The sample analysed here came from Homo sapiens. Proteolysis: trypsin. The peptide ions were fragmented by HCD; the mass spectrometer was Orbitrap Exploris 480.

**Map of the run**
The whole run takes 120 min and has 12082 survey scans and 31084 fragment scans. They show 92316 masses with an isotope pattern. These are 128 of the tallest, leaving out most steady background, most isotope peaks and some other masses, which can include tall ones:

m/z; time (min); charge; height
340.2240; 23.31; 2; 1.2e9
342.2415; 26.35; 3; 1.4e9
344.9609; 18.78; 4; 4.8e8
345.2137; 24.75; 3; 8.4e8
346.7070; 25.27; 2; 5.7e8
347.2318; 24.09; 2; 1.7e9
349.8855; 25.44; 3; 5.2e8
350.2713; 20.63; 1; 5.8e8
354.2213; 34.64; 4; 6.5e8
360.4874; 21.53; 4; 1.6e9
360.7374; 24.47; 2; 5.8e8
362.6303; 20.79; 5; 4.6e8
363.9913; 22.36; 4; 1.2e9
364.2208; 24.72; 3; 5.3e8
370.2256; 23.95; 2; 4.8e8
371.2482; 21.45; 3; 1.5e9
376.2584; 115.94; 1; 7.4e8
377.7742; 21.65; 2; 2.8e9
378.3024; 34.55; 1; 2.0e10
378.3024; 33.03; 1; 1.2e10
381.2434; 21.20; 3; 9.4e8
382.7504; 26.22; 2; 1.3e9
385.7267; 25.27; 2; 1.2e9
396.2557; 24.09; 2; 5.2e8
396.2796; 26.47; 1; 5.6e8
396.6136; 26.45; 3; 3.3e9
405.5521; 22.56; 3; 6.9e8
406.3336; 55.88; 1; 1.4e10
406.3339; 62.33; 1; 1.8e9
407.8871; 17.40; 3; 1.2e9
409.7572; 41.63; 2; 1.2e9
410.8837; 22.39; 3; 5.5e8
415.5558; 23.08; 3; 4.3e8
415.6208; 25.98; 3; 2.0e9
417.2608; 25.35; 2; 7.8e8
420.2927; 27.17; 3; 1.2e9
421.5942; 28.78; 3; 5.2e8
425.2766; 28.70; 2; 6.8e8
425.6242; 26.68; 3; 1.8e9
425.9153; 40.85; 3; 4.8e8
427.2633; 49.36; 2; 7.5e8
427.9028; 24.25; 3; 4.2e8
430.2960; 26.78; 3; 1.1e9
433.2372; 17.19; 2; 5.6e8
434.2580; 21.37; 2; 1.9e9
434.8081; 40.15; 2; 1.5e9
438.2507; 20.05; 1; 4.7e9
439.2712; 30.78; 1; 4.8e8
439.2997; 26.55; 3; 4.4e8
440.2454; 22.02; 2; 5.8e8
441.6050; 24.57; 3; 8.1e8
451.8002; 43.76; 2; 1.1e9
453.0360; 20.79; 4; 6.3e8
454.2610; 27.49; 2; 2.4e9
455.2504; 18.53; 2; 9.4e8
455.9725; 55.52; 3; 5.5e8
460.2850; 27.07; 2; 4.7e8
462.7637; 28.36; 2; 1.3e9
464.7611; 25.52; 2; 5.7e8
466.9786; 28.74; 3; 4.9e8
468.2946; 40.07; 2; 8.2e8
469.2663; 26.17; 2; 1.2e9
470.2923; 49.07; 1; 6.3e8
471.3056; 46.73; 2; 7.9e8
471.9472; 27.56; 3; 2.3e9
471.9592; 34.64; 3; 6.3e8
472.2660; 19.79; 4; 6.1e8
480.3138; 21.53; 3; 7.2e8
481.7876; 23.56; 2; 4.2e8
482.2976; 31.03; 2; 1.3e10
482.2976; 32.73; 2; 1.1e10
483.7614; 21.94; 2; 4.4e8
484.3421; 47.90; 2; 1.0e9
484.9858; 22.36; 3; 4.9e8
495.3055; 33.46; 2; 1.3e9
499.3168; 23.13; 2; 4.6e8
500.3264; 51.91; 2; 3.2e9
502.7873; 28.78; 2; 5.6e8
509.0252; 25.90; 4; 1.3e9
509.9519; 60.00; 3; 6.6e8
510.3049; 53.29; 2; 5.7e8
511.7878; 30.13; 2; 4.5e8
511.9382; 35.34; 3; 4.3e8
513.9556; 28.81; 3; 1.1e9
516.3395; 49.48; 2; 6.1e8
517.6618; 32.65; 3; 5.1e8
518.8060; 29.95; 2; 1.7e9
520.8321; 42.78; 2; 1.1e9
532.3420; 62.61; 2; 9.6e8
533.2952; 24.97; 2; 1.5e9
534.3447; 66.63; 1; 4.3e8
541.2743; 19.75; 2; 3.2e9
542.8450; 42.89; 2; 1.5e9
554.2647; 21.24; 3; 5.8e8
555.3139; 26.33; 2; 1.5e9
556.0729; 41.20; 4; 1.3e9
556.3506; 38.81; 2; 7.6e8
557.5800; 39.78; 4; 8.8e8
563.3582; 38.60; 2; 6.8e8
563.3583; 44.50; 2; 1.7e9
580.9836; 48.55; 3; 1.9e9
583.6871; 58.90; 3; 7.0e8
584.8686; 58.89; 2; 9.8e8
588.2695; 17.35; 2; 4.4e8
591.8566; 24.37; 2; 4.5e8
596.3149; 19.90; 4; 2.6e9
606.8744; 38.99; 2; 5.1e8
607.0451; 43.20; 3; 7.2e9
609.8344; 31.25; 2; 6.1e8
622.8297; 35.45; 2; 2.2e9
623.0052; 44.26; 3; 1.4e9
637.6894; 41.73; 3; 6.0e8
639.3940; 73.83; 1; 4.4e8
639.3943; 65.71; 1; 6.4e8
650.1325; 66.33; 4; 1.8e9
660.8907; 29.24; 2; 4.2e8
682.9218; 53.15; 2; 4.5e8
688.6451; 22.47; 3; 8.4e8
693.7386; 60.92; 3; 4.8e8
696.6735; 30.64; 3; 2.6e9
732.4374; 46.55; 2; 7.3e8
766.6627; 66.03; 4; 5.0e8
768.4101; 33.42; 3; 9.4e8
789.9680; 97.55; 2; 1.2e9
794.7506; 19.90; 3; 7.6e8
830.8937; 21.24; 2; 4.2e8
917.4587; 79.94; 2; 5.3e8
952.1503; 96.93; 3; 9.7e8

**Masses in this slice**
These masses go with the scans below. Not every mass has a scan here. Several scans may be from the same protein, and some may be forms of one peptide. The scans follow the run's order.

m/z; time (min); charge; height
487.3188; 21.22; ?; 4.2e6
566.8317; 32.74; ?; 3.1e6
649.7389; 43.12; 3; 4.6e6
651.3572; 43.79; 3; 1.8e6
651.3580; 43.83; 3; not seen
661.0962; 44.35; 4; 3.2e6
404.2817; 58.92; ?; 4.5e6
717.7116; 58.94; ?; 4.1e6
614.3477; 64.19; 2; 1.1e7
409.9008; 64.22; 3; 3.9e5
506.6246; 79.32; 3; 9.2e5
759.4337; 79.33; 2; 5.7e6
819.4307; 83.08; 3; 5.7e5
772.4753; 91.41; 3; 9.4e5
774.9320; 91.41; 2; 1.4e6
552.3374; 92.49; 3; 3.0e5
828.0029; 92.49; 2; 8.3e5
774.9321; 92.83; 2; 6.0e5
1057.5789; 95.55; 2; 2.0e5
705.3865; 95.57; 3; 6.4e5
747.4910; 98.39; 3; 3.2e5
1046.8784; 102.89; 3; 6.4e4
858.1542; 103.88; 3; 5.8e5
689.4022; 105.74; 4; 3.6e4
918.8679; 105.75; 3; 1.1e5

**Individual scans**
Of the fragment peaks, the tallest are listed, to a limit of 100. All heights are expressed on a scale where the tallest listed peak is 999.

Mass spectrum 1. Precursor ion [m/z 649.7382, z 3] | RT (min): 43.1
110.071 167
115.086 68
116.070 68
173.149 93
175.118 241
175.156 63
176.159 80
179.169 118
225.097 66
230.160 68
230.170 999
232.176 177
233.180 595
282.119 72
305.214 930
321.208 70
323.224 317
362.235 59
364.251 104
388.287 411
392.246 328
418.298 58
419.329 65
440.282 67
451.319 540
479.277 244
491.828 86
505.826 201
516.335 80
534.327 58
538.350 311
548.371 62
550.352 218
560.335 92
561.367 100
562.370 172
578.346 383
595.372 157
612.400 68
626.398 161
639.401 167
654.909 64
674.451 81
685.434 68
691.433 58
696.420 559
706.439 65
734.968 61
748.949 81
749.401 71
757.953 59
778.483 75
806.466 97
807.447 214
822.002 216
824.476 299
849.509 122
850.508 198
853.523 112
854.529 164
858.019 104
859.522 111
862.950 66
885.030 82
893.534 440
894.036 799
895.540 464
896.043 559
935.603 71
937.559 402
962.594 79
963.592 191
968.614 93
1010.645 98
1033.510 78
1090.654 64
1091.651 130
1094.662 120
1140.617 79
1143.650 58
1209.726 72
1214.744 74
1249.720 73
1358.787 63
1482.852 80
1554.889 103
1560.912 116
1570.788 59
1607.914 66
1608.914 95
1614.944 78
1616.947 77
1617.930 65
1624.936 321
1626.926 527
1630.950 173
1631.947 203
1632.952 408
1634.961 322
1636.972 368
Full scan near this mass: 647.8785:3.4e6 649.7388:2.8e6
Peptide: [TMTpro]-SSVK[TMTpro]LQGTSK[TMTpro]
Match probability: 0.99
Source protein: Apolipoprotein B-100 (APOB, P04114)
Annotated peaks: 305.214 (intact tag), 364.251 (a1), 392.246 (b1), 451.319 (y1), 479.277 (b2), 505.826 (b4++), 538.350 (y2), 550.352 (a3), 560.335 (b3-H2O), 562.370 (b5++), 578.346 (b3), 626.398 (b6++), 639.401 (y3), 654.909 (b7++), 674.451 (int(K[TMTpro]LQ)), 685.434 (y7++), 696.420 (y4), 734.968 (y8++), 748.949 (b9++), 778.483 (y9++), 806.466 (y5-H2O), 807.447 (y5-NH3), 824.476 (y5), 937.559 (y6), 1010.645 (b4)

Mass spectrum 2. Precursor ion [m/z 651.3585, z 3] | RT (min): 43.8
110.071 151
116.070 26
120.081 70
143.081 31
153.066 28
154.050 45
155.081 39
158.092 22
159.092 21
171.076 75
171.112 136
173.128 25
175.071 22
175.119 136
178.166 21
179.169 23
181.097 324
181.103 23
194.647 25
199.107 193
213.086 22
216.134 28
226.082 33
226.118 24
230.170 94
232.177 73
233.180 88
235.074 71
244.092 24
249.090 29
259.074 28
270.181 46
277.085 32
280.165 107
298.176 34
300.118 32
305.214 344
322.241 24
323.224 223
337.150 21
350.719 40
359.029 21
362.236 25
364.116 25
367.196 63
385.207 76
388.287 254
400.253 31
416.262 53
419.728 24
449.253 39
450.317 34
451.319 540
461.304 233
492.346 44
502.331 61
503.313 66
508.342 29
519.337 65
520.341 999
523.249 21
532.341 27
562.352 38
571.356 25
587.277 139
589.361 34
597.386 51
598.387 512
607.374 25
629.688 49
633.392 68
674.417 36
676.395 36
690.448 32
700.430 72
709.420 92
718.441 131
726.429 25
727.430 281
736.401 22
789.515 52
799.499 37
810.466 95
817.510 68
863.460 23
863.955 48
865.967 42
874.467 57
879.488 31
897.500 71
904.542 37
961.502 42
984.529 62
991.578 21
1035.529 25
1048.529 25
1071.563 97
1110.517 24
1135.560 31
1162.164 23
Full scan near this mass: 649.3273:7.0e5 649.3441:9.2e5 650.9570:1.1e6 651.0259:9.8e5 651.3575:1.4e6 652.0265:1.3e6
Peptide: SK[TMTpro]PTVSSSM[Oxidation]EFK[TMTpro]
Match probability: 0.99
Source protein: Apolipoprotein B-100 (APOB, P04114)
Annotated peaks: 120.081 (imm F), 280.165 (int(PTV-H2O)), 298.176 (int(PTV)), 305.214 (intact tag), 350.719 (b4-H2O++), 364.116 (int(SM[Oxidation]E)), 385.207 (int(PTVS)), 400.253 (b5-H2O++), 451.319 (y1), 492.346 (a2), 502.331 (b2-H2O), 503.313 (b2-NH3), 520.341 (b2), 598.387 (y2), 690.448 (a4), 700.430 (b4-H2O), 709.420 (y3-H2O), 718.441 (b4), 727.430 (y3), 789.515 (a5), 799.499 (b5-H2O), 810.466 (y4-CH4SO), 817.510 (b5), 874.467 (y4), 897.500 (y5-CH4SO), 904.542 (b6), 961.502 (y5), 984.529 (y6-CH4SO), 991.578 (b7), 1048.529 (y6), 1071.563 (y7-CH4SO), 1135.560 (y7)

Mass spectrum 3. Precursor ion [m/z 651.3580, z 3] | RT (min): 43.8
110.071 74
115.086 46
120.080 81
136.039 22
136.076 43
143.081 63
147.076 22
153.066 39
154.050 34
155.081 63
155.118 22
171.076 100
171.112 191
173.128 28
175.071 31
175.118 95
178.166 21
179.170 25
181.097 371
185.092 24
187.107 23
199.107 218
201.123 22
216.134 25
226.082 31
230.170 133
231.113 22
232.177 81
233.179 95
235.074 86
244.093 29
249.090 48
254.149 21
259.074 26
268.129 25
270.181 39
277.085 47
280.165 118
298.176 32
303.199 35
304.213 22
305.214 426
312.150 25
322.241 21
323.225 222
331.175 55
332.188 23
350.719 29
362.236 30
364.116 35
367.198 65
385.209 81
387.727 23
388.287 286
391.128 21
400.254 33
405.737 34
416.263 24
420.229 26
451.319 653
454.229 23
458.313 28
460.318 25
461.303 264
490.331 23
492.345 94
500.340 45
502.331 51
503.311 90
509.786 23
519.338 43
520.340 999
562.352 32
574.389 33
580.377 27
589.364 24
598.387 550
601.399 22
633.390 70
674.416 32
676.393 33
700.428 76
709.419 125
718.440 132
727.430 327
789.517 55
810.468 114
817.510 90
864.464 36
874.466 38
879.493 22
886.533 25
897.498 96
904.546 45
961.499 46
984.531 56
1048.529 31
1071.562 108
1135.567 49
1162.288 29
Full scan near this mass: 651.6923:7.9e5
Same precursor as scan 2 and at about the same time. Recurring here: that scan's b6, y1, y2, y3, y4, y5, y6 and y7.
Peptide: SK[TMTpro]PTVSSSM[Oxidation]EFK[TMTpro]
Match probability: 0.99
Source protein: Apolipoprotein B-100 (APOB, P04114)
Annotated peaks: 120.080 (imm F), 147.076 (int(SS-CO)), 171.112 (int(PT-CO)), 173.128 (int(TV-CO)), 175.071 (int(SS)), 181.097 (int(PT-H2O)), 187.107 (int(VS)), 199.107 (int(PT)), 201.123 (int(TV)), 235.074 (int(SM[Oxidation])), 249.090 (int(M[Oxidation]E-CO)), 259.074 (int(M[Oxidation]E-H2O)), 277.085 (int(M[Oxidation]E)), 280.165 (int(PTV-H2O)), 298.176 (int(PTV)), 305.214 (intact tag), 350.719 (b4-H2O++), 364.116 (int(SM[Oxidation]E)), 385.209 (int(PTVS)), 400.254 (b5-H2O++), 451.319 (y1), 492.345 (a2), 502.331 (b2-H2O), 503.311 (b2-NH3), 520.340 (b2), 580.377 (y2-H2O), 598.387 (y2), 700.428 (b4-H2O), 709.419 (y3-H2O), 718.440 (b4), 727.430 (y3), 789.517 (a5), 810.468 (y4-CH4SO), 817.510 (b5), 874.466 (y4), 886.533 (b6-H2O), 897.498 (y5-CH4SO), 904.546 (b6), 961.499 (y5), 984.531 (y6-CH4SO), 1048.529 (y6), 1071.562 (y7-CH4SO), 1135.567 (y7)

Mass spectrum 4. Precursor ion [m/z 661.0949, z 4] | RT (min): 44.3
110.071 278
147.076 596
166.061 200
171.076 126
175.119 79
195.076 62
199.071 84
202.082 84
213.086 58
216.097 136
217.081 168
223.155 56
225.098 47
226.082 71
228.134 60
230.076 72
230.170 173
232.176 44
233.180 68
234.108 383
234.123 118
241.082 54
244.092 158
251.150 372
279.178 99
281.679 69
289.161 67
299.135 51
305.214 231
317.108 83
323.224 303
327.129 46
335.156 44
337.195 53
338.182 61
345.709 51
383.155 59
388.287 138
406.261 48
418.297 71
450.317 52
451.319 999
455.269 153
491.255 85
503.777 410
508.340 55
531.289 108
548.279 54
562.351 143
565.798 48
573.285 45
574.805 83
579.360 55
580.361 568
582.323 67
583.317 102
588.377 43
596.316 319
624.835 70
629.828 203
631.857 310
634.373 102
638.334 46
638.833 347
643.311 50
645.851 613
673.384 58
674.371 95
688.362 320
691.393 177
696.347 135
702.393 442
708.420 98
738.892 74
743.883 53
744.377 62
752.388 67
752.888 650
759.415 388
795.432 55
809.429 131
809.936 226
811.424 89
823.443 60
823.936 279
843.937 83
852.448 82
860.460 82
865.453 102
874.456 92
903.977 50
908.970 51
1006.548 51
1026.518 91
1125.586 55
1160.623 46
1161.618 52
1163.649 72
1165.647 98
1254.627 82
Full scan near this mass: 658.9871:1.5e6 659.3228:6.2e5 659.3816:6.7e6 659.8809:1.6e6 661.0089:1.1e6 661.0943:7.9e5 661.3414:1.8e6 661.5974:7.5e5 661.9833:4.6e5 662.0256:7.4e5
Peptide: [TMTpro]-IHSGSFQSQVELSNDQEK[TMTpro]
Match probability: 0.99
Source protein: Apolipoprotein B-100 (APOB, P04114)
Annotated peaks: 110.071 (imm H), 281.679 (y2-H2O++), 305.214 (intact tag), 317.108 (int(SND)), 345.709 (y3-H2O++), 418.297 (b1), 451.319 (y1), 531.289 (b7++), 562.351 (y2-H2O), 565.798 (b8-H2O++), 574.805 (b8++), 580.361 (y2), 629.828 (b9-H2O++), 638.833 (b9++), 688.362 (b10++), 691.393 (y3-NH3), 708.420 (y3), 743.883 (b11-H2O++), 744.377 (b11-NH3++), 752.888 (b11++), 809.429 (b12++), 809.936 (b12++ isotope), 823.443 (y4), 843.937 (b13-H2O++)

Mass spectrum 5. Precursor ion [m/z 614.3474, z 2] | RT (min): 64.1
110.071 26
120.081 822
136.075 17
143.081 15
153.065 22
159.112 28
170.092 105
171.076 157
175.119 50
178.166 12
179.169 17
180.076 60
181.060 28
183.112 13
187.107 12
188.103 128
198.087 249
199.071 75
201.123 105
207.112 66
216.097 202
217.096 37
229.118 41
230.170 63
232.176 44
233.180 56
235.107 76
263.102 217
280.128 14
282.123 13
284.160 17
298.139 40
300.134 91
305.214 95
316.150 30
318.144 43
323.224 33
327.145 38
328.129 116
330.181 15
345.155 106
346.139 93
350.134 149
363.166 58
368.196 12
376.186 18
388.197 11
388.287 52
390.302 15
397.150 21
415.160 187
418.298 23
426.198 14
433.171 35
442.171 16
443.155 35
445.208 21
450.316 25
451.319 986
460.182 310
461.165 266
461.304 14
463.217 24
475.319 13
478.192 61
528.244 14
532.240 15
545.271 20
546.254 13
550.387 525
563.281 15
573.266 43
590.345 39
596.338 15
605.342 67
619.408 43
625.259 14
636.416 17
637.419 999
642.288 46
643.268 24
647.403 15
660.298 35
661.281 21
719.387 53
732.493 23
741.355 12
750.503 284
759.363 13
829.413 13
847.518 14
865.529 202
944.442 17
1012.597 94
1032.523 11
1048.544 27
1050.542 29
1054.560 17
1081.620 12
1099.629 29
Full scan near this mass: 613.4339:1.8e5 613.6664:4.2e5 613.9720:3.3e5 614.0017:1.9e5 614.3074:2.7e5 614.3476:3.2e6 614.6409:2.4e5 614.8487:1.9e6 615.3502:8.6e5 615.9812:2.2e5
Peptide: QSFDLSVK[TMTpro]
Match probability: 0.99
Source protein: Apolipoprotein B-100 (APOB, P04114)
Annotated peaks: 120.081 (imm F), 159.112 (int(SV-CO)), 183.112 (int(LS-H2O)), 187.107 (int(SV)), 188.103 (a2), 198.087 (b2-H2O), 199.071 (b2-NH3), 201.123 (int(LS)), 207.112 (int(SF-CO)), 216.097 (b2), 217.096 (int(SF-H2O)), 229.118 (int(DL)), 235.107 (int(SF)), 263.102 (int(FD)), 298.139 (int(DLS-H2O)), 305.214 (intact tag), 316.150 (int(DLS)), 345.155 (b3-H2O), 346.139 (b3-NH3), 350.134 (int(SFD)), 363.166 (b3), 376.186 (int(FDL)), 451.319 (y1), 460.182 (b4-H2O), 461.165 (b4-NH3), 463.217 (int(SFDL)), 478.192 (b4), 550.387 (y2), 573.266 (b5-H2O), 605.342 (parent-H2O++), 619.408 (y3-H2O), 637.419 (y3), 660.298 (b6-H2O), 661.281 (b6-NH3), 732.493 (y4-H2O), 750.503 (y4), 759.363 (b7-H2O), 847.518 (y5-H2O), 865.529 (y5), 1012.597 (y6), 1081.620 (y7-H2O), 1099.629 (y7)

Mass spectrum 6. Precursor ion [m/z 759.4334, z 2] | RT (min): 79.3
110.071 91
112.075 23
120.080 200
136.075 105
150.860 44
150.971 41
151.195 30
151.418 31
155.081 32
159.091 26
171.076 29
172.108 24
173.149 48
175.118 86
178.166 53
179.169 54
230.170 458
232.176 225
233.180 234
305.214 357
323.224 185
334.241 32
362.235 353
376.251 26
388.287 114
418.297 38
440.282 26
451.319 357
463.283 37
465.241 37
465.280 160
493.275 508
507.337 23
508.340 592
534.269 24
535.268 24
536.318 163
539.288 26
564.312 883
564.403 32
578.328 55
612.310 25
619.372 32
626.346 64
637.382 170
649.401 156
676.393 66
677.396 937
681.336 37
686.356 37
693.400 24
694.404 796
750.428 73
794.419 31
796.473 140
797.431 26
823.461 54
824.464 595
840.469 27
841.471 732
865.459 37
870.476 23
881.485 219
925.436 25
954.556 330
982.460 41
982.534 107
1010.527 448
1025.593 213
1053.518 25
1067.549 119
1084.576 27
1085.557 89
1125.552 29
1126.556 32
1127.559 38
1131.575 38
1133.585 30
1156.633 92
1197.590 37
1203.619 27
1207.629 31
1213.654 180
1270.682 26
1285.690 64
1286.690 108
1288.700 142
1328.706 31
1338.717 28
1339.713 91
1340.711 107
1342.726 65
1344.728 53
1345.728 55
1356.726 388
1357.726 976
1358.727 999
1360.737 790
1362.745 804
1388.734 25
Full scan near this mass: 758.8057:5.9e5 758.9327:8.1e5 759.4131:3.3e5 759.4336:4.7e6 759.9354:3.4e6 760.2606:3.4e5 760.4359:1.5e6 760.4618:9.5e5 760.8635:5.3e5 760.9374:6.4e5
Peptide: [TMTpro]-GMALFGEGK[TMTpro]
Match probability: 0.99
Source protein: Apolipoprotein B-100 (APOB, P04114)
Annotated peaks: 120.080 (imm F), 305.214 (intact tag), 334.241 (a1), 362.235 (b1), 451.319 (y1), 465.280 (a2), 493.275 (b2), 508.340 (y2), 536.318 (a3), 564.312 (b3), 619.372 (y3-H2O), 637.382 (y3), 649.401 (a4), 676.393 (y4-H2O), 677.396 (b4), 694.404 (y4), 750.428 (parent-H2O++), 796.473 (a5), 823.461 (y5-H2O), 824.464 (b5), 841.471 (y5), 881.485 (b6), 954.556 (y6), 982.534 (a7), 1010.527 (b7), 1025.593 (y7), 1067.549 (b8), 1156.633 (y8)

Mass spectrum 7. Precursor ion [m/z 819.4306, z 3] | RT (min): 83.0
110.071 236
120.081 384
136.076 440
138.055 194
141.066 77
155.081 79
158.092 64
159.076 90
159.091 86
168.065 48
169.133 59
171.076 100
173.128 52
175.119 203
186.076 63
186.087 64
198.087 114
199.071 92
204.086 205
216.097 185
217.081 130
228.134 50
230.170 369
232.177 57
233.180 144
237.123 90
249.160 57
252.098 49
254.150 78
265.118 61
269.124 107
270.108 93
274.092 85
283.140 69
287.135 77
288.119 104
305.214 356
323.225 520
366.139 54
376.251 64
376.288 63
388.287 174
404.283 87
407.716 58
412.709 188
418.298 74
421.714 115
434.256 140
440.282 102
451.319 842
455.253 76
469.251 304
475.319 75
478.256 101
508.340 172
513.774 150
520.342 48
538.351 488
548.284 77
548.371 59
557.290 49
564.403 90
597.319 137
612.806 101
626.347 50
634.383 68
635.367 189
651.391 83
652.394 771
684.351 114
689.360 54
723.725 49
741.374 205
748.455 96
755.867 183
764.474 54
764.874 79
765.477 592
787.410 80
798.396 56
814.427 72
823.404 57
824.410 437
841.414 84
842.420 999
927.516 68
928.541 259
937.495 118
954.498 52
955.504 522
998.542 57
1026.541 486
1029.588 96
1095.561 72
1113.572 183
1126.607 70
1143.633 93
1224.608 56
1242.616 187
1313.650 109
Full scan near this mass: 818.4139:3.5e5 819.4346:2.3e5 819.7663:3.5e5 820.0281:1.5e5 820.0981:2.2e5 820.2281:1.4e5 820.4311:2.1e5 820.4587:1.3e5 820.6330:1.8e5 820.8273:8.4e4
Peptide: [TMTpro]-EYSGTIASEANTYLNSK[TMTpro]
Match probability: 0.99
Source protein: Apolipoprotein B-100 (APOB, P04114)
Annotated peaks: 136.076 (imm Y), 141.066 (int(GT-H2O)), 158.092 (int(AN-CO)), 159.076 (int(GT)), 186.087 (int(AN)), 198.087 (int(NT-H2O)), 199.071 (int(SE-H2O)), 216.097 (int(NT)), 217.081 (int(SE)), 228.134 (int(LN)), 237.123 (int(TY-CO)), 265.118 (int(TY)), 269.124 (int(ANT-H2O)), 270.108 (int(ASE-H2O)), 287.135 (int(ANT)), 288.119 (int(ASE)), 305.214 (intact tag), 434.256 (b1), 451.319 (y1), 520.342 (y2-H2O), 538.351 (y2), 597.319 (b2), 634.383 (y3-H2O), 635.367 (y3-NH3), 652.394 (y3), 684.351 (b3), 741.374 (b4), 748.455 (y4-NH3), 765.477 (y4), 814.427 (a5), 824.410 (b5-H2O), 842.420 (b5), 928.541 (y5), 937.495 (b6-H2O), 955.504 (b6), 998.542 (a7), 1026.541 (b7), 1029.588 (y6), 1095.561 (b8-H2O), 1113.572 (b8), 1126.607 (y7-NH3), 1143.633 (y7), 1224.608 (b9-H2O), 1242.616 (b9), 1313.650 (b10)

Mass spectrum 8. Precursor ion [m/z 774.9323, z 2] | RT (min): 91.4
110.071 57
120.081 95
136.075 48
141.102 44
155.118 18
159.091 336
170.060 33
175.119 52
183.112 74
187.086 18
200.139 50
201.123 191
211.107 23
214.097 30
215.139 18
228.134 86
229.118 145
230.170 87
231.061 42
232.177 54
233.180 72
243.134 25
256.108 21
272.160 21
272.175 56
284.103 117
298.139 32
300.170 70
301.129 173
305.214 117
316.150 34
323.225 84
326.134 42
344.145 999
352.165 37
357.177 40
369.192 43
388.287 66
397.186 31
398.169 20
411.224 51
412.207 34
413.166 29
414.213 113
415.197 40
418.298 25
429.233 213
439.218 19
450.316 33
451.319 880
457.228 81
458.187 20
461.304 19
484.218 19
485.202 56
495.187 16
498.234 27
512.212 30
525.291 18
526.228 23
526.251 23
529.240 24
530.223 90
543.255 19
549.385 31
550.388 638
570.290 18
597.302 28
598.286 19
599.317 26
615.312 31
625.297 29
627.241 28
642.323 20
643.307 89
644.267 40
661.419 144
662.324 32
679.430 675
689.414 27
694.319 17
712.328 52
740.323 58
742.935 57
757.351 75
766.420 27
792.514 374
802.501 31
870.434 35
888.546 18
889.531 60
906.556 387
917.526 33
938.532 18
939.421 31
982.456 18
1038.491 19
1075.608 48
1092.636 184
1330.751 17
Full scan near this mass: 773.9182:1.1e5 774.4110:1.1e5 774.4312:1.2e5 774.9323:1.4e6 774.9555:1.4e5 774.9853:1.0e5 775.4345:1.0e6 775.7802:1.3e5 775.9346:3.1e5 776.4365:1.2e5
Peptide: IDDIWNLEVK[TMTpro]
Match probability: 0.99
Source protein: Apolipoprotein B-100 (APOB, P04114)
Annotated peaks: 159.091 (imm W), 200.139 (int(NL-CO)), 201.123 (a2), 211.107 (b2-H2O), 215.139 (int(LE-CO)), 228.134 (int(NL)), 229.118 (b2), 231.061 (int(DD)), 243.134 (int(LE)), 272.175 (int(IW-CO)), 300.170 (int(IW)), 301.129 (int(WN)), 305.214 (intact tag), 316.150 (a3), 326.134 (b3-H2O), 344.145 (b3), 357.177 (int(NLE)), 414.213 (int(IWN)), 415.197 (int(DIW)), 429.233 (a4), 439.218 (b4-H2O), 451.319 (y1), 457.228 (b4), 529.240 (int(DIWN)), 530.223 (int(DDIW)), 543.255 (int(WNLE)), 550.388 (y2), 615.312 (a5), 625.297 (b5-H2O), 643.307 (b5), 661.419 (y3-H2O), 679.430 (y3), 740.323 (b6-NH3), 757.351 (b6), 766.420 (parent-NH3++), 792.514 (y4), 870.434 (b7), 888.546 (y5-H2O), 889.531 (y5-NH3), 906.556 (y5), 982.456 (b8-NH3), 1075.608 (y6-NH3), 1092.636 (y6)

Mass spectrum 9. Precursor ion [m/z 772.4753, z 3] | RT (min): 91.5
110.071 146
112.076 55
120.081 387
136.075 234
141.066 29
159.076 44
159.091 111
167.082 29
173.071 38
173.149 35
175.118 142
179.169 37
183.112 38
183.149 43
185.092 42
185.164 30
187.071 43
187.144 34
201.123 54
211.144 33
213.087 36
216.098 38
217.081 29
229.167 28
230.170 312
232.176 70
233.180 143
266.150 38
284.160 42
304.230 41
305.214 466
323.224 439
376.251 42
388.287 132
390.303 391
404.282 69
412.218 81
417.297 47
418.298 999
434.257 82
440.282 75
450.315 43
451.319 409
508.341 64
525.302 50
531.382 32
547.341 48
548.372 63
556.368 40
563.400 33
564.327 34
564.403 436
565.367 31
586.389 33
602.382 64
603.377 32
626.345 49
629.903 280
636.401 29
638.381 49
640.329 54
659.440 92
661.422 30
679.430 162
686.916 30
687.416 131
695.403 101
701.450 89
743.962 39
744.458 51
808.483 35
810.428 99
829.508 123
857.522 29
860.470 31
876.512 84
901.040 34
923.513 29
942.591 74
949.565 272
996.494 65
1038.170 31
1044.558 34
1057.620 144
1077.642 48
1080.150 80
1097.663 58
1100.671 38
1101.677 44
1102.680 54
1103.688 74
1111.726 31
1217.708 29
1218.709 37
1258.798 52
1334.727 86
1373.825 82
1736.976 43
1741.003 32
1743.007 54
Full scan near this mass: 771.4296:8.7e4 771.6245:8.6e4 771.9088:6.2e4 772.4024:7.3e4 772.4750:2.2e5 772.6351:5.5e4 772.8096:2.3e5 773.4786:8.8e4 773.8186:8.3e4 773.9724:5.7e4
Peptide: [TMTpro]-IPSVQIN[Deamidated]FK[TMTpro]DLK[TMTpro]
Match probability: 0.99
Source protein: Apolipoprotein B-100 (APOB, P04114)
Annotated peaks: 120.081 (imm F), 167.082 (int(PS-H2O)), 185.092 (int(PS)), 266.150 (int(PSV-H2O)), 284.160 (int(PSV)), 305.214 (intact tag), 390.303 (a1), 412.218 (int(PSVQ)), 418.298 (b1), 451.319 (y1), 525.302 (int(PSVQI)), 556.368 (y4++), 564.403 (y2), 602.382 (b3), 629.903 (y5++), 640.329 (int(PSVQIN[Deamidated])), 661.422 (y3-H2O), 679.430 (y3), 687.416 (y6++), 695.403 (int(N[Deamidated]FK[TMTpro])), 701.450 (b4), 743.962 (y7++), 744.458 (y7++ isotope), 808.483 (int(IN[Deamidated]FK[TMTpro])), 810.428 (int(N[Deamidated]FK[TMTpro]D)), 829.508 (b5), 857.522 (y9++), 876.512 (b10++), 901.040 (y10++), 942.591 (b6), 949.565 (y11++), 1057.620 (b7), 1111.726 (y4), 1258.798 (y5), 1373.825 (y6)

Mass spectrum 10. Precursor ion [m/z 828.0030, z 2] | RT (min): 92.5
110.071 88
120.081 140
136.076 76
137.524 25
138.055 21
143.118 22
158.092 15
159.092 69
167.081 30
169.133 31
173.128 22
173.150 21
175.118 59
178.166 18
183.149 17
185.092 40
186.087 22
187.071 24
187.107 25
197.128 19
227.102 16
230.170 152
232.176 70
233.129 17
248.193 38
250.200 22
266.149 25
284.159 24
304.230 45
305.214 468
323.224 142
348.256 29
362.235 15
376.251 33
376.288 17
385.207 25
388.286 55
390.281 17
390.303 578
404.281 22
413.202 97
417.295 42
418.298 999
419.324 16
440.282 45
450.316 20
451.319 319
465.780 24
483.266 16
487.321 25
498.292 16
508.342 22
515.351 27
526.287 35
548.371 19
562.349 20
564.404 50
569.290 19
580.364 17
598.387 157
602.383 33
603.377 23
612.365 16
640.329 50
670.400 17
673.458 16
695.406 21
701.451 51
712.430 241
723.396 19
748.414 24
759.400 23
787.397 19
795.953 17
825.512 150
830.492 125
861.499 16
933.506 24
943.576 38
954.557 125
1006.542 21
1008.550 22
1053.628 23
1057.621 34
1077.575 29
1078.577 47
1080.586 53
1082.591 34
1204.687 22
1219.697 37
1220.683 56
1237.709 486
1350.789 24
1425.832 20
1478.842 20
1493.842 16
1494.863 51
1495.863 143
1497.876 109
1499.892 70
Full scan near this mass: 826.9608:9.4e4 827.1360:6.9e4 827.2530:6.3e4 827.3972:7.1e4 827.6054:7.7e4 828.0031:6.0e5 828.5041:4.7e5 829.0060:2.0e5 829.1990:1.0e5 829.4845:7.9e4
Compared with scan 9, this peptide measures about 660.41 Da lighter. Recurring here: that scan's b1, b3, b4, b7 and y1. Moved by the same mass: scan 9's y5 to 598.387 (y2 here).
Peptide: [TMTpro]-IPSVQ[Deamidated]INFK[TMTpro]
Match probability: 0.99
Source protein: Apolipoprotein B-100 (APOB, P04114)
Annotated peaks: 120.081 (imm F), 167.081 (int(PS-H2O)), 185.092 (int(PS)), 187.107 (int(SV)), 266.149 (int(PSV-H2O)), 284.159 (int(PSV)), 305.214 (intact tag), 390.303 (a1), 413.202 (int(PSVQ[Deamidated])), 418.298 (b1), 451.319 (y1), 515.351 (b2), 526.287 (int(PSVQ[Deamidated]I)), 598.387 (y2), 602.383 (b3), 640.329 (int(PSVQ[Deamidated]IN)), 673.458 (a4), 695.406 (y3-NH3), 701.451 (b4), 712.430 (y3), 825.512 (y4), 830.492 (b5), 943.576 (b6), 954.557 (y5), 1053.628 (y6), 1057.621 (b7), 1204.687 (b8), 1219.697 (y8-H2O), 1220.683 (y8-NH3), 1237.709 (y8)

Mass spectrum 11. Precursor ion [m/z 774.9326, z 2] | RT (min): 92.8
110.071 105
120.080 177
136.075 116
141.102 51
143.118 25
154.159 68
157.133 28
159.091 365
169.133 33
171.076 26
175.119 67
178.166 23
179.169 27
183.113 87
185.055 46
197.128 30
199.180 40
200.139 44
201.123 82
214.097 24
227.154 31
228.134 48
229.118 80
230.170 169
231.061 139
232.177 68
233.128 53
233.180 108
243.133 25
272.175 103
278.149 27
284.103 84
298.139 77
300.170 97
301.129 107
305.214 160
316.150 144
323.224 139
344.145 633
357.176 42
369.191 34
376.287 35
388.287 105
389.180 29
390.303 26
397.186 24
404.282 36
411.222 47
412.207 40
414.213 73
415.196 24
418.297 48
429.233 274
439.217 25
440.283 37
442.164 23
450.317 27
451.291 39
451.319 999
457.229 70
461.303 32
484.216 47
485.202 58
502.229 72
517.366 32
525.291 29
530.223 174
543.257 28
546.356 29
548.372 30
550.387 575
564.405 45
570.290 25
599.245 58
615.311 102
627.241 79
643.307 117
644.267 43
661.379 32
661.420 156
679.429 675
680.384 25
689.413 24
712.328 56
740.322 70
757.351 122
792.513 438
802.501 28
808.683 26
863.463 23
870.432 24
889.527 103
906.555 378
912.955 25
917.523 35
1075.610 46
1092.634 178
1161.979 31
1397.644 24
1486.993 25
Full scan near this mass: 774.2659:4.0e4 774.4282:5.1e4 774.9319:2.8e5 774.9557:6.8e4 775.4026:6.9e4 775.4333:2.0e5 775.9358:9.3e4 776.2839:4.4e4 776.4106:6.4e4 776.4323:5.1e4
The same precursor as scan 8. Recurring here: that scan's b6, b7, y1, y2, y3, y4, y5 and y6.
Peptide: IDDIWNLEVK[TMTpro]
Match probability: 0.99
Source protein: Apolipoprotein B-100 (APOB, P04114)
Annotated peaks: 159.091 (imm W), 200.139 (int(NL-CO)), 201.123 (a2), 228.134 (int(NL)), 229.118 (b2), 231.061 (int(DD)), 243.133 (int(LE)), 272.175 (int(IW-CO)), 300.170 (int(IW)), 301.129 (int(WN)), 305.214 (intact tag), 316.150 (a3), 344.145 (b3), 357.176 (int(NLE)), 414.213 (int(IWN)), 415.196 (int(DIW)), 429.233 (a4), 439.217 (b4-H2O), 451.319 (y1), 457.229 (b4), 530.223 (int(DDIW)), 543.257 (int(WNLE)), 550.387 (y2), 615.311 (a5), 643.307 (b5), 661.420 (y3-H2O), 679.429 (y3), 740.322 (b6-NH3), 757.351 (b6), 792.513 (y4), 870.432 (b7), 889.527 (y5-NH3), 906.555 (y5), 1075.610 (y6-NH3), 1092.634 (y6)

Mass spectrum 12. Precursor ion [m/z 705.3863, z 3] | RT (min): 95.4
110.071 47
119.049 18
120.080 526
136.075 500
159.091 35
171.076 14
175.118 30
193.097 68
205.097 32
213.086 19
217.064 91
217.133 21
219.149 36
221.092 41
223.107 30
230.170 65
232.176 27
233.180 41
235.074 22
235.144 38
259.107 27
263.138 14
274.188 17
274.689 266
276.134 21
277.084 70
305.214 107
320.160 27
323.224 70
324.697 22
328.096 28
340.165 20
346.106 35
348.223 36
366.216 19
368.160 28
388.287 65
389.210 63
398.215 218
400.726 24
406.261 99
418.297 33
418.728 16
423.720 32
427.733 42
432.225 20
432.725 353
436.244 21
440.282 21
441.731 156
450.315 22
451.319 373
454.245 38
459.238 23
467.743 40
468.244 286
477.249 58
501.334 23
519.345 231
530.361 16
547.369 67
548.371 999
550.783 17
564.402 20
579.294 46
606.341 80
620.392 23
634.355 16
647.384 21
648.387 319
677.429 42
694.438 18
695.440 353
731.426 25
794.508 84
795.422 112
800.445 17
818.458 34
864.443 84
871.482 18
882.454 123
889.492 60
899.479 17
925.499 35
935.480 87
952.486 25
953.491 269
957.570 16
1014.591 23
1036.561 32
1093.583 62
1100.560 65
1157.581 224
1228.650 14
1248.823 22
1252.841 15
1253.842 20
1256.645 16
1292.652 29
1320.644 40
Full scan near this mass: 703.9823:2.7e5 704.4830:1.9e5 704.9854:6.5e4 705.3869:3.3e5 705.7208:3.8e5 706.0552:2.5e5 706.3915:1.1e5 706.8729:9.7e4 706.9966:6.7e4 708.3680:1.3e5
Peptide: [TMTpro]-TIEM[Oxidation]SAFGYVFPK[TMTpro]
Match probability: 0.99
Source protein: Apolipoprotein B-100 (APOB, P04114)
Annotated peaks: 120.080 (imm F), 136.075 (imm Y), 193.097 (int(GY-CO)), 205.097 (int(FG)), 217.064 (int(M[Oxidation]S-H2O)), 221.092 (int(GY)), 235.074 (int(M[Oxidation]S)), 235.144 (int(YV-CO)), 263.138 (int(YV)), 274.689 (y2++), 276.134 (int(AFG)), 277.084 (int(EM[Oxidation])), 305.214 (intact tag), 320.160 (int(GYV)), 348.223 (y3++), 368.160 (int(FGY)), 406.261 (b1), 451.319 (y1), 501.334 (b2-H2O), 519.345 (b2), 530.361 (y2-H2O), 548.371 (y2), 620.392 (a3), 648.387 (b3), 677.429 (y3-H2O), 695.440 (y3), 731.426 (b4-CH4SO), 794.508 (y4), 795.422 (b4), 818.458 (b5-CH4SO), 864.443 (b5-H2O), 882.454 (b5), 889.492 (b6-CH4SO), 925.499 (a6), 935.480 (b6-H2O), 953.491 (b6), 957.570 (y5), 1014.591 (y6), 1036.561 (b7-CH4SO), 1093.583 (b8-CH4SO), 1100.560 (b7), 1157.581 (b8), 1256.645 (b9-CH4SO), 1292.652 (a9), 1320.644 (b9)

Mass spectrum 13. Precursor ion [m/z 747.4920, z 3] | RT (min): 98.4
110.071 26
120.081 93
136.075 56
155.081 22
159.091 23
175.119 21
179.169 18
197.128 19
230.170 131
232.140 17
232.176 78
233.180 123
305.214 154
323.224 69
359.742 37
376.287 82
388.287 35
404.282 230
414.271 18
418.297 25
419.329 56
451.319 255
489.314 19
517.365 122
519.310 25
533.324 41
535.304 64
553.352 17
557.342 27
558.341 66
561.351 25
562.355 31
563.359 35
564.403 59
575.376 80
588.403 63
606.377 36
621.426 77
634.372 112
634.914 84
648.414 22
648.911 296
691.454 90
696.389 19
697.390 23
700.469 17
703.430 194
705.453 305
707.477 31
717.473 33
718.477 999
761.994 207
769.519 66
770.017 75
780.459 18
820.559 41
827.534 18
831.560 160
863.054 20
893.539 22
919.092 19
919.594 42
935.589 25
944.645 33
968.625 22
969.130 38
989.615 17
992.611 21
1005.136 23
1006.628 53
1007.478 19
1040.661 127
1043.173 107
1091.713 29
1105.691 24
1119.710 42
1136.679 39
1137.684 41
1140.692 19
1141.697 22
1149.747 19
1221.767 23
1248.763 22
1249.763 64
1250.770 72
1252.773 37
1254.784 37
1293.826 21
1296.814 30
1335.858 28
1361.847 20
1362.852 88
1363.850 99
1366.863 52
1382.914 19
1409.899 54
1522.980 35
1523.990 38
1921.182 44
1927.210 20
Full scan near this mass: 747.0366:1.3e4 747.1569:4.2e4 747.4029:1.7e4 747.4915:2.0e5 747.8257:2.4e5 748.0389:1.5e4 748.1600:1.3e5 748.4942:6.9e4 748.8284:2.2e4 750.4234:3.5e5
Peptide: no peptide assigned

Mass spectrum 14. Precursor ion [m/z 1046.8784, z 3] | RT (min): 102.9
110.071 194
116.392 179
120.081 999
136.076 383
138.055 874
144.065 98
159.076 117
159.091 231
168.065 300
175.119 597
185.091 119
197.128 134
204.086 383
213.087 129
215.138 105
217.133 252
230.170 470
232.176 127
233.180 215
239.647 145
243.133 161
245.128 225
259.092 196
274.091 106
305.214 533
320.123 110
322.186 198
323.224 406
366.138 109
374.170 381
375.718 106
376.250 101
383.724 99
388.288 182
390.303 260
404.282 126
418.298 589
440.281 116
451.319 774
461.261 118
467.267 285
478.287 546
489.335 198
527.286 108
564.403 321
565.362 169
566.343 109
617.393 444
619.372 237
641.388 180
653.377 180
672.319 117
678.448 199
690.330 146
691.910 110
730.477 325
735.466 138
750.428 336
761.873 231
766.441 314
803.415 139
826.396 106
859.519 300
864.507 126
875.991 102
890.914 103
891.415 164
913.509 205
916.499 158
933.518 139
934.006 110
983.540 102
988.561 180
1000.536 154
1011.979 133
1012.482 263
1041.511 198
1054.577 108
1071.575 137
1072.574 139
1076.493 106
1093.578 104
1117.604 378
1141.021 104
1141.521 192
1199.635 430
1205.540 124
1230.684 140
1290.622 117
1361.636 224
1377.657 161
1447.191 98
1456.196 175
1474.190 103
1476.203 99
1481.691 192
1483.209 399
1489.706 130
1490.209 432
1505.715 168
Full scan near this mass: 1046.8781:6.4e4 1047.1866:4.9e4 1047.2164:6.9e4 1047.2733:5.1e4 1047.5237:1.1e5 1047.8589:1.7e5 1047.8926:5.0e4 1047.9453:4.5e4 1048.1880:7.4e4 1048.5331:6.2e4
Peptide: [TMTpro]-NSLFFSAQPFEITASTNN[Deamidated]EGNLK[TMTpro]
Match probability: 0.60
Other contenders: [TMTpro]-NSLFFSAQPFEITASTN[Deamidated]NEGNLK[TMTpro] - 0.35
Source protein: Apolipoprotein B-100 (APOB, P04114)
Annotated peaks under the best match: 120.081 (imm F), 305.214 (intact tag), 374.170 (int(PFE)), 451.319 (y1), 564.403 (y2), 619.372 (b3), 678.448 (y3), 735.466 (y4), 766.441 (b4), 864.507 (y5), 913.509 (b5), 1000.536 (b6), 1071.575 (b7), 1072.574 (b7 isotope), 1093.578 (y7), 1199.635 (b8)

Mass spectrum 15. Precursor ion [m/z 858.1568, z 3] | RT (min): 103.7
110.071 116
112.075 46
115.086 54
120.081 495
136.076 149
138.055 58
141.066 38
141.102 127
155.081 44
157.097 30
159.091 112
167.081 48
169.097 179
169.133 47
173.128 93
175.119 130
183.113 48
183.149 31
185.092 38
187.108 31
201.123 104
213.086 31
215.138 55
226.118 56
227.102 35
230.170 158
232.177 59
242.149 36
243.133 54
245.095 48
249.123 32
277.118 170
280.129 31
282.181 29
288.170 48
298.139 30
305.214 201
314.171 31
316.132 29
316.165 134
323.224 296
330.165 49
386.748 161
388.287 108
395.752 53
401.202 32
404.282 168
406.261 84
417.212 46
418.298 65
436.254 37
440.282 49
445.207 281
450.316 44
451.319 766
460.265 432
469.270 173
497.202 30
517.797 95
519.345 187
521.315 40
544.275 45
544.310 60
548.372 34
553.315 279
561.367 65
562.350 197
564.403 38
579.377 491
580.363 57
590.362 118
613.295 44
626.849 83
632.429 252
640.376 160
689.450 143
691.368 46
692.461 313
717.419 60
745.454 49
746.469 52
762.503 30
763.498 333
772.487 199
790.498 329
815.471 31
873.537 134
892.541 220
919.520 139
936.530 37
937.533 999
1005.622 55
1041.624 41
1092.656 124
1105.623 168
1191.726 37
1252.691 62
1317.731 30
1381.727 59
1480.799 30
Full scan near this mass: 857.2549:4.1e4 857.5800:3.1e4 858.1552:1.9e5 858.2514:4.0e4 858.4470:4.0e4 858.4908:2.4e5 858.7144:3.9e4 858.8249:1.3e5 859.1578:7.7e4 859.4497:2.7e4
Peptide: [TMTpro]-TILGTM[Oxidation]PAFEVSLQ[Deamidated]ALQK[TMTpro]
Match probability: 0.99
Source protein: Apolipoprotein B-100 (APOB, P04114)
Annotated peaks: 120.081 (imm F), 141.102 (int(PA-CO)), 169.097 (int(PA)), 173.128 (int(SL-CO)), 183.113 (int(SL-H2O)), 187.108 (int(VS)), 201.123 (int(SL)), 215.138 (int(LQ[Deamidated]-CO)), 242.149 (int(LQ)), 243.133 (int(LQ[Deamidated])), 245.095 (int(M[Oxidation]P)), 249.123 (int(FE-CO)), 277.118 (int(FE)), 305.214 (intact tag), 314.171 (int(LQ[Deamidated]A)), 316.132 (int(M[Oxidation]PA)), 316.165 (int(PAF)), 330.165 (int(SLQ[Deamidated])), 401.202 (int(SLQ[Deamidated]A)), 406.261 (b1), 445.207 (int(PAFE)), 451.319 (y1), 519.345 (b2), 544.275 (int(PAFEV)), 561.367 (y2-H2O), 562.350 (y2-NH3), 579.377 (y2), 632.429 (b3), 689.450 (b4), 692.461 (y3), 746.469 (y4-NH3), 762.503 (a5), 763.498 (y4), 772.487 (b5-H2O), 790.498 (b5), 873.537 (b6-CH4SO), 892.541 (y5), 919.520 (b6-H2O), 937.533 (b6), 1005.622 (y6), 1041.624 (b8-CH4SO), 1092.656 (y7), 1105.623 (b8), 1191.726 (y8), 1252.691 (b9), 1317.731 (b10-CH4SO), 1381.727 (b10), 1480.799 (b11)

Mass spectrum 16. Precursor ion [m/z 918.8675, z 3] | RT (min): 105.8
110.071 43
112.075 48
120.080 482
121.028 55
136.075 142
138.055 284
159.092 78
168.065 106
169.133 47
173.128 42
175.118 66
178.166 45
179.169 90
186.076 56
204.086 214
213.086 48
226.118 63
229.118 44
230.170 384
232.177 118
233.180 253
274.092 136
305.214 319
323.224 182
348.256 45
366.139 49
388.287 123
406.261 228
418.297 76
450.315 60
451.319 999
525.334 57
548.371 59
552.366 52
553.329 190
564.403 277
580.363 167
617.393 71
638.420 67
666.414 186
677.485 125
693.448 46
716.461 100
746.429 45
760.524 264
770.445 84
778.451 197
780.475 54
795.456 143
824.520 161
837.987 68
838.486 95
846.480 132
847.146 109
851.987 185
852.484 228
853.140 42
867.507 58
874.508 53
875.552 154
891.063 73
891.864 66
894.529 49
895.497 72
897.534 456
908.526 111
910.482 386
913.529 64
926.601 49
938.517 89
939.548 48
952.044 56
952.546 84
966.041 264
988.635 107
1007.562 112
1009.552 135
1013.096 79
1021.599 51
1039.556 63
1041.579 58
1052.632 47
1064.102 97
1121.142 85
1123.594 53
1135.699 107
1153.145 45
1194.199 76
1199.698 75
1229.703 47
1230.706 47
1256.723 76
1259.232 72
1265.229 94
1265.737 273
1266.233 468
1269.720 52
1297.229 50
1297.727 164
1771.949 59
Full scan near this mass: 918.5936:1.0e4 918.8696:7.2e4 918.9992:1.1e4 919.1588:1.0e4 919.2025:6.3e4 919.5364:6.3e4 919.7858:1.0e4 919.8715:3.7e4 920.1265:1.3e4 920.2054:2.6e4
Peptide: [TMTpro]-TFIEDVNK[TMTpro]FLDM[Oxidation]LIK[TMTpro]
Match probability: 0.99
Source protein: Apolipoprotein B-100 (APOB, P04114)
Annotated peaks: 120.080 (imm F), 305.214 (intact tag), 406.261 (b1), 451.319 (y1), 525.334 (a2), 553.329 (b2), 564.403 (y2), 638.420 (a3), 666.414 (b3), 677.485 (y3), 760.524 (y4-CH4SO), 778.451 (b8++), 795.456 (b4), 824.520 (y4), 851.987 (b9++), 852.484 (b9++ isotope), 875.552 (y5-CH4SO), 897.534 (parent-CH4SO+++), 908.526 (b10++), 910.482 (b5), 939.548 (y5), 966.041 (b11++), 988.635 (y6-CH4SO), 1009.552 (b6), 1039.556 (b12++), 1052.632 (y6), 1123.594 (b7), 1135.699 (y7-CH4SO), 1199.698 (y7)

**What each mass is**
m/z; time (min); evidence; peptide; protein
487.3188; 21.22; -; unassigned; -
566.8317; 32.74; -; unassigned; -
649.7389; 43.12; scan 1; [TMTpro]-SSVK[TMTpro]LQGTSK[TMTpro]; APOB
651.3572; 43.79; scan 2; SK[TMTpro]PTVSSSM[Oxidation]EFK[TMTpro]; APOB
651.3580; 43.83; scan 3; SK[TMTpro]PTVSSSM[Oxidation]EFK[TMTpro]; APOB
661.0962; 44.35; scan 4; [TMTpro]-IHSGSFQSQVELSNDQEK[TMTpro]; APOB
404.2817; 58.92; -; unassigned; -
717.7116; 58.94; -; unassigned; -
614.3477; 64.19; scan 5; QSFDLSVK[TMTpro]; APOB
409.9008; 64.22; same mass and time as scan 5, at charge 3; QSFDLSVK[TMTpro]; APOB
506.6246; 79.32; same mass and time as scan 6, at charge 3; [TMTpro]-GMALFGEGK[TMTpro]; APOB
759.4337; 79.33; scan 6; [TMTpro]-GMALFGEGK[TMTpro]; APOB
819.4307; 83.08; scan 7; [TMTpro]-EYSGTIASEANTYLNSK[TMTpro]; APOB
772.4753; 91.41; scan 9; [TMTpro]-IPSVQIN[Deamidated]FK[TMTpro]DLK[TMTpro]; APOB
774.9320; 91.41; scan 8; IDDIWNLEVK[TMTpro]; APOB
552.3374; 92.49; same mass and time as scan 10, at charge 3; [TMTpro]-IPSVQ[Deamidated]INFK[TMTpro]; APOB
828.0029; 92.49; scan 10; [TMTpro]-IPSVQ[Deamidated]INFK[TMTpro]; APOB
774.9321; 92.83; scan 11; IDDIWNLEVK[TMTpro]; APOB
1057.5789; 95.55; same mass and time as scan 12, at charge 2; [TMTpro]-TIEM[Oxidation]SAFGYVFPK[TMTpro]; APOB
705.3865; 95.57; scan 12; [TMTpro]-TIEM[Oxidation]SAFGYVFPK[TMTpro]; APOB
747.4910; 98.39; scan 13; unassigned; -
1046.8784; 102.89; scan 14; [TMTpro]-NSLFFSAQPFEITASTNN[Deamidated]EGNLK[TMTpro] (site uncertain); APOB
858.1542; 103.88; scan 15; [TMTpro]-TILGTM[Oxidation]PAFEVSLQ[Deamidated]ALQK[TMTpro]; APOB
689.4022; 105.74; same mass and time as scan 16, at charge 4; [TMTpro]-TFIEDVNK[TMTpro]FLDM[Oxidation]LIK[TMTpro]; APOB
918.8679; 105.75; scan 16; [TMTpro]-TFIEDVNK[TMTpro]FLDM[Oxidation]LIK[TMTpro]; APOB

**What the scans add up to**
- Scans 1, 2, 3, 4, 5, 6, 7, 8, 9, 10, 11, 12, 14, 15 and 16: 13 peptides of Apolipoprotein B-100 (APOB, P04114). These scans cover residues 2411-2425, 2592-2609, 2626-2637, 3006-3014, 3035-3057, 3167-3174, 3264-3276, 3450-3461, 3508-3524, 3528-3547 and 3639-3656 of its 4563 residues.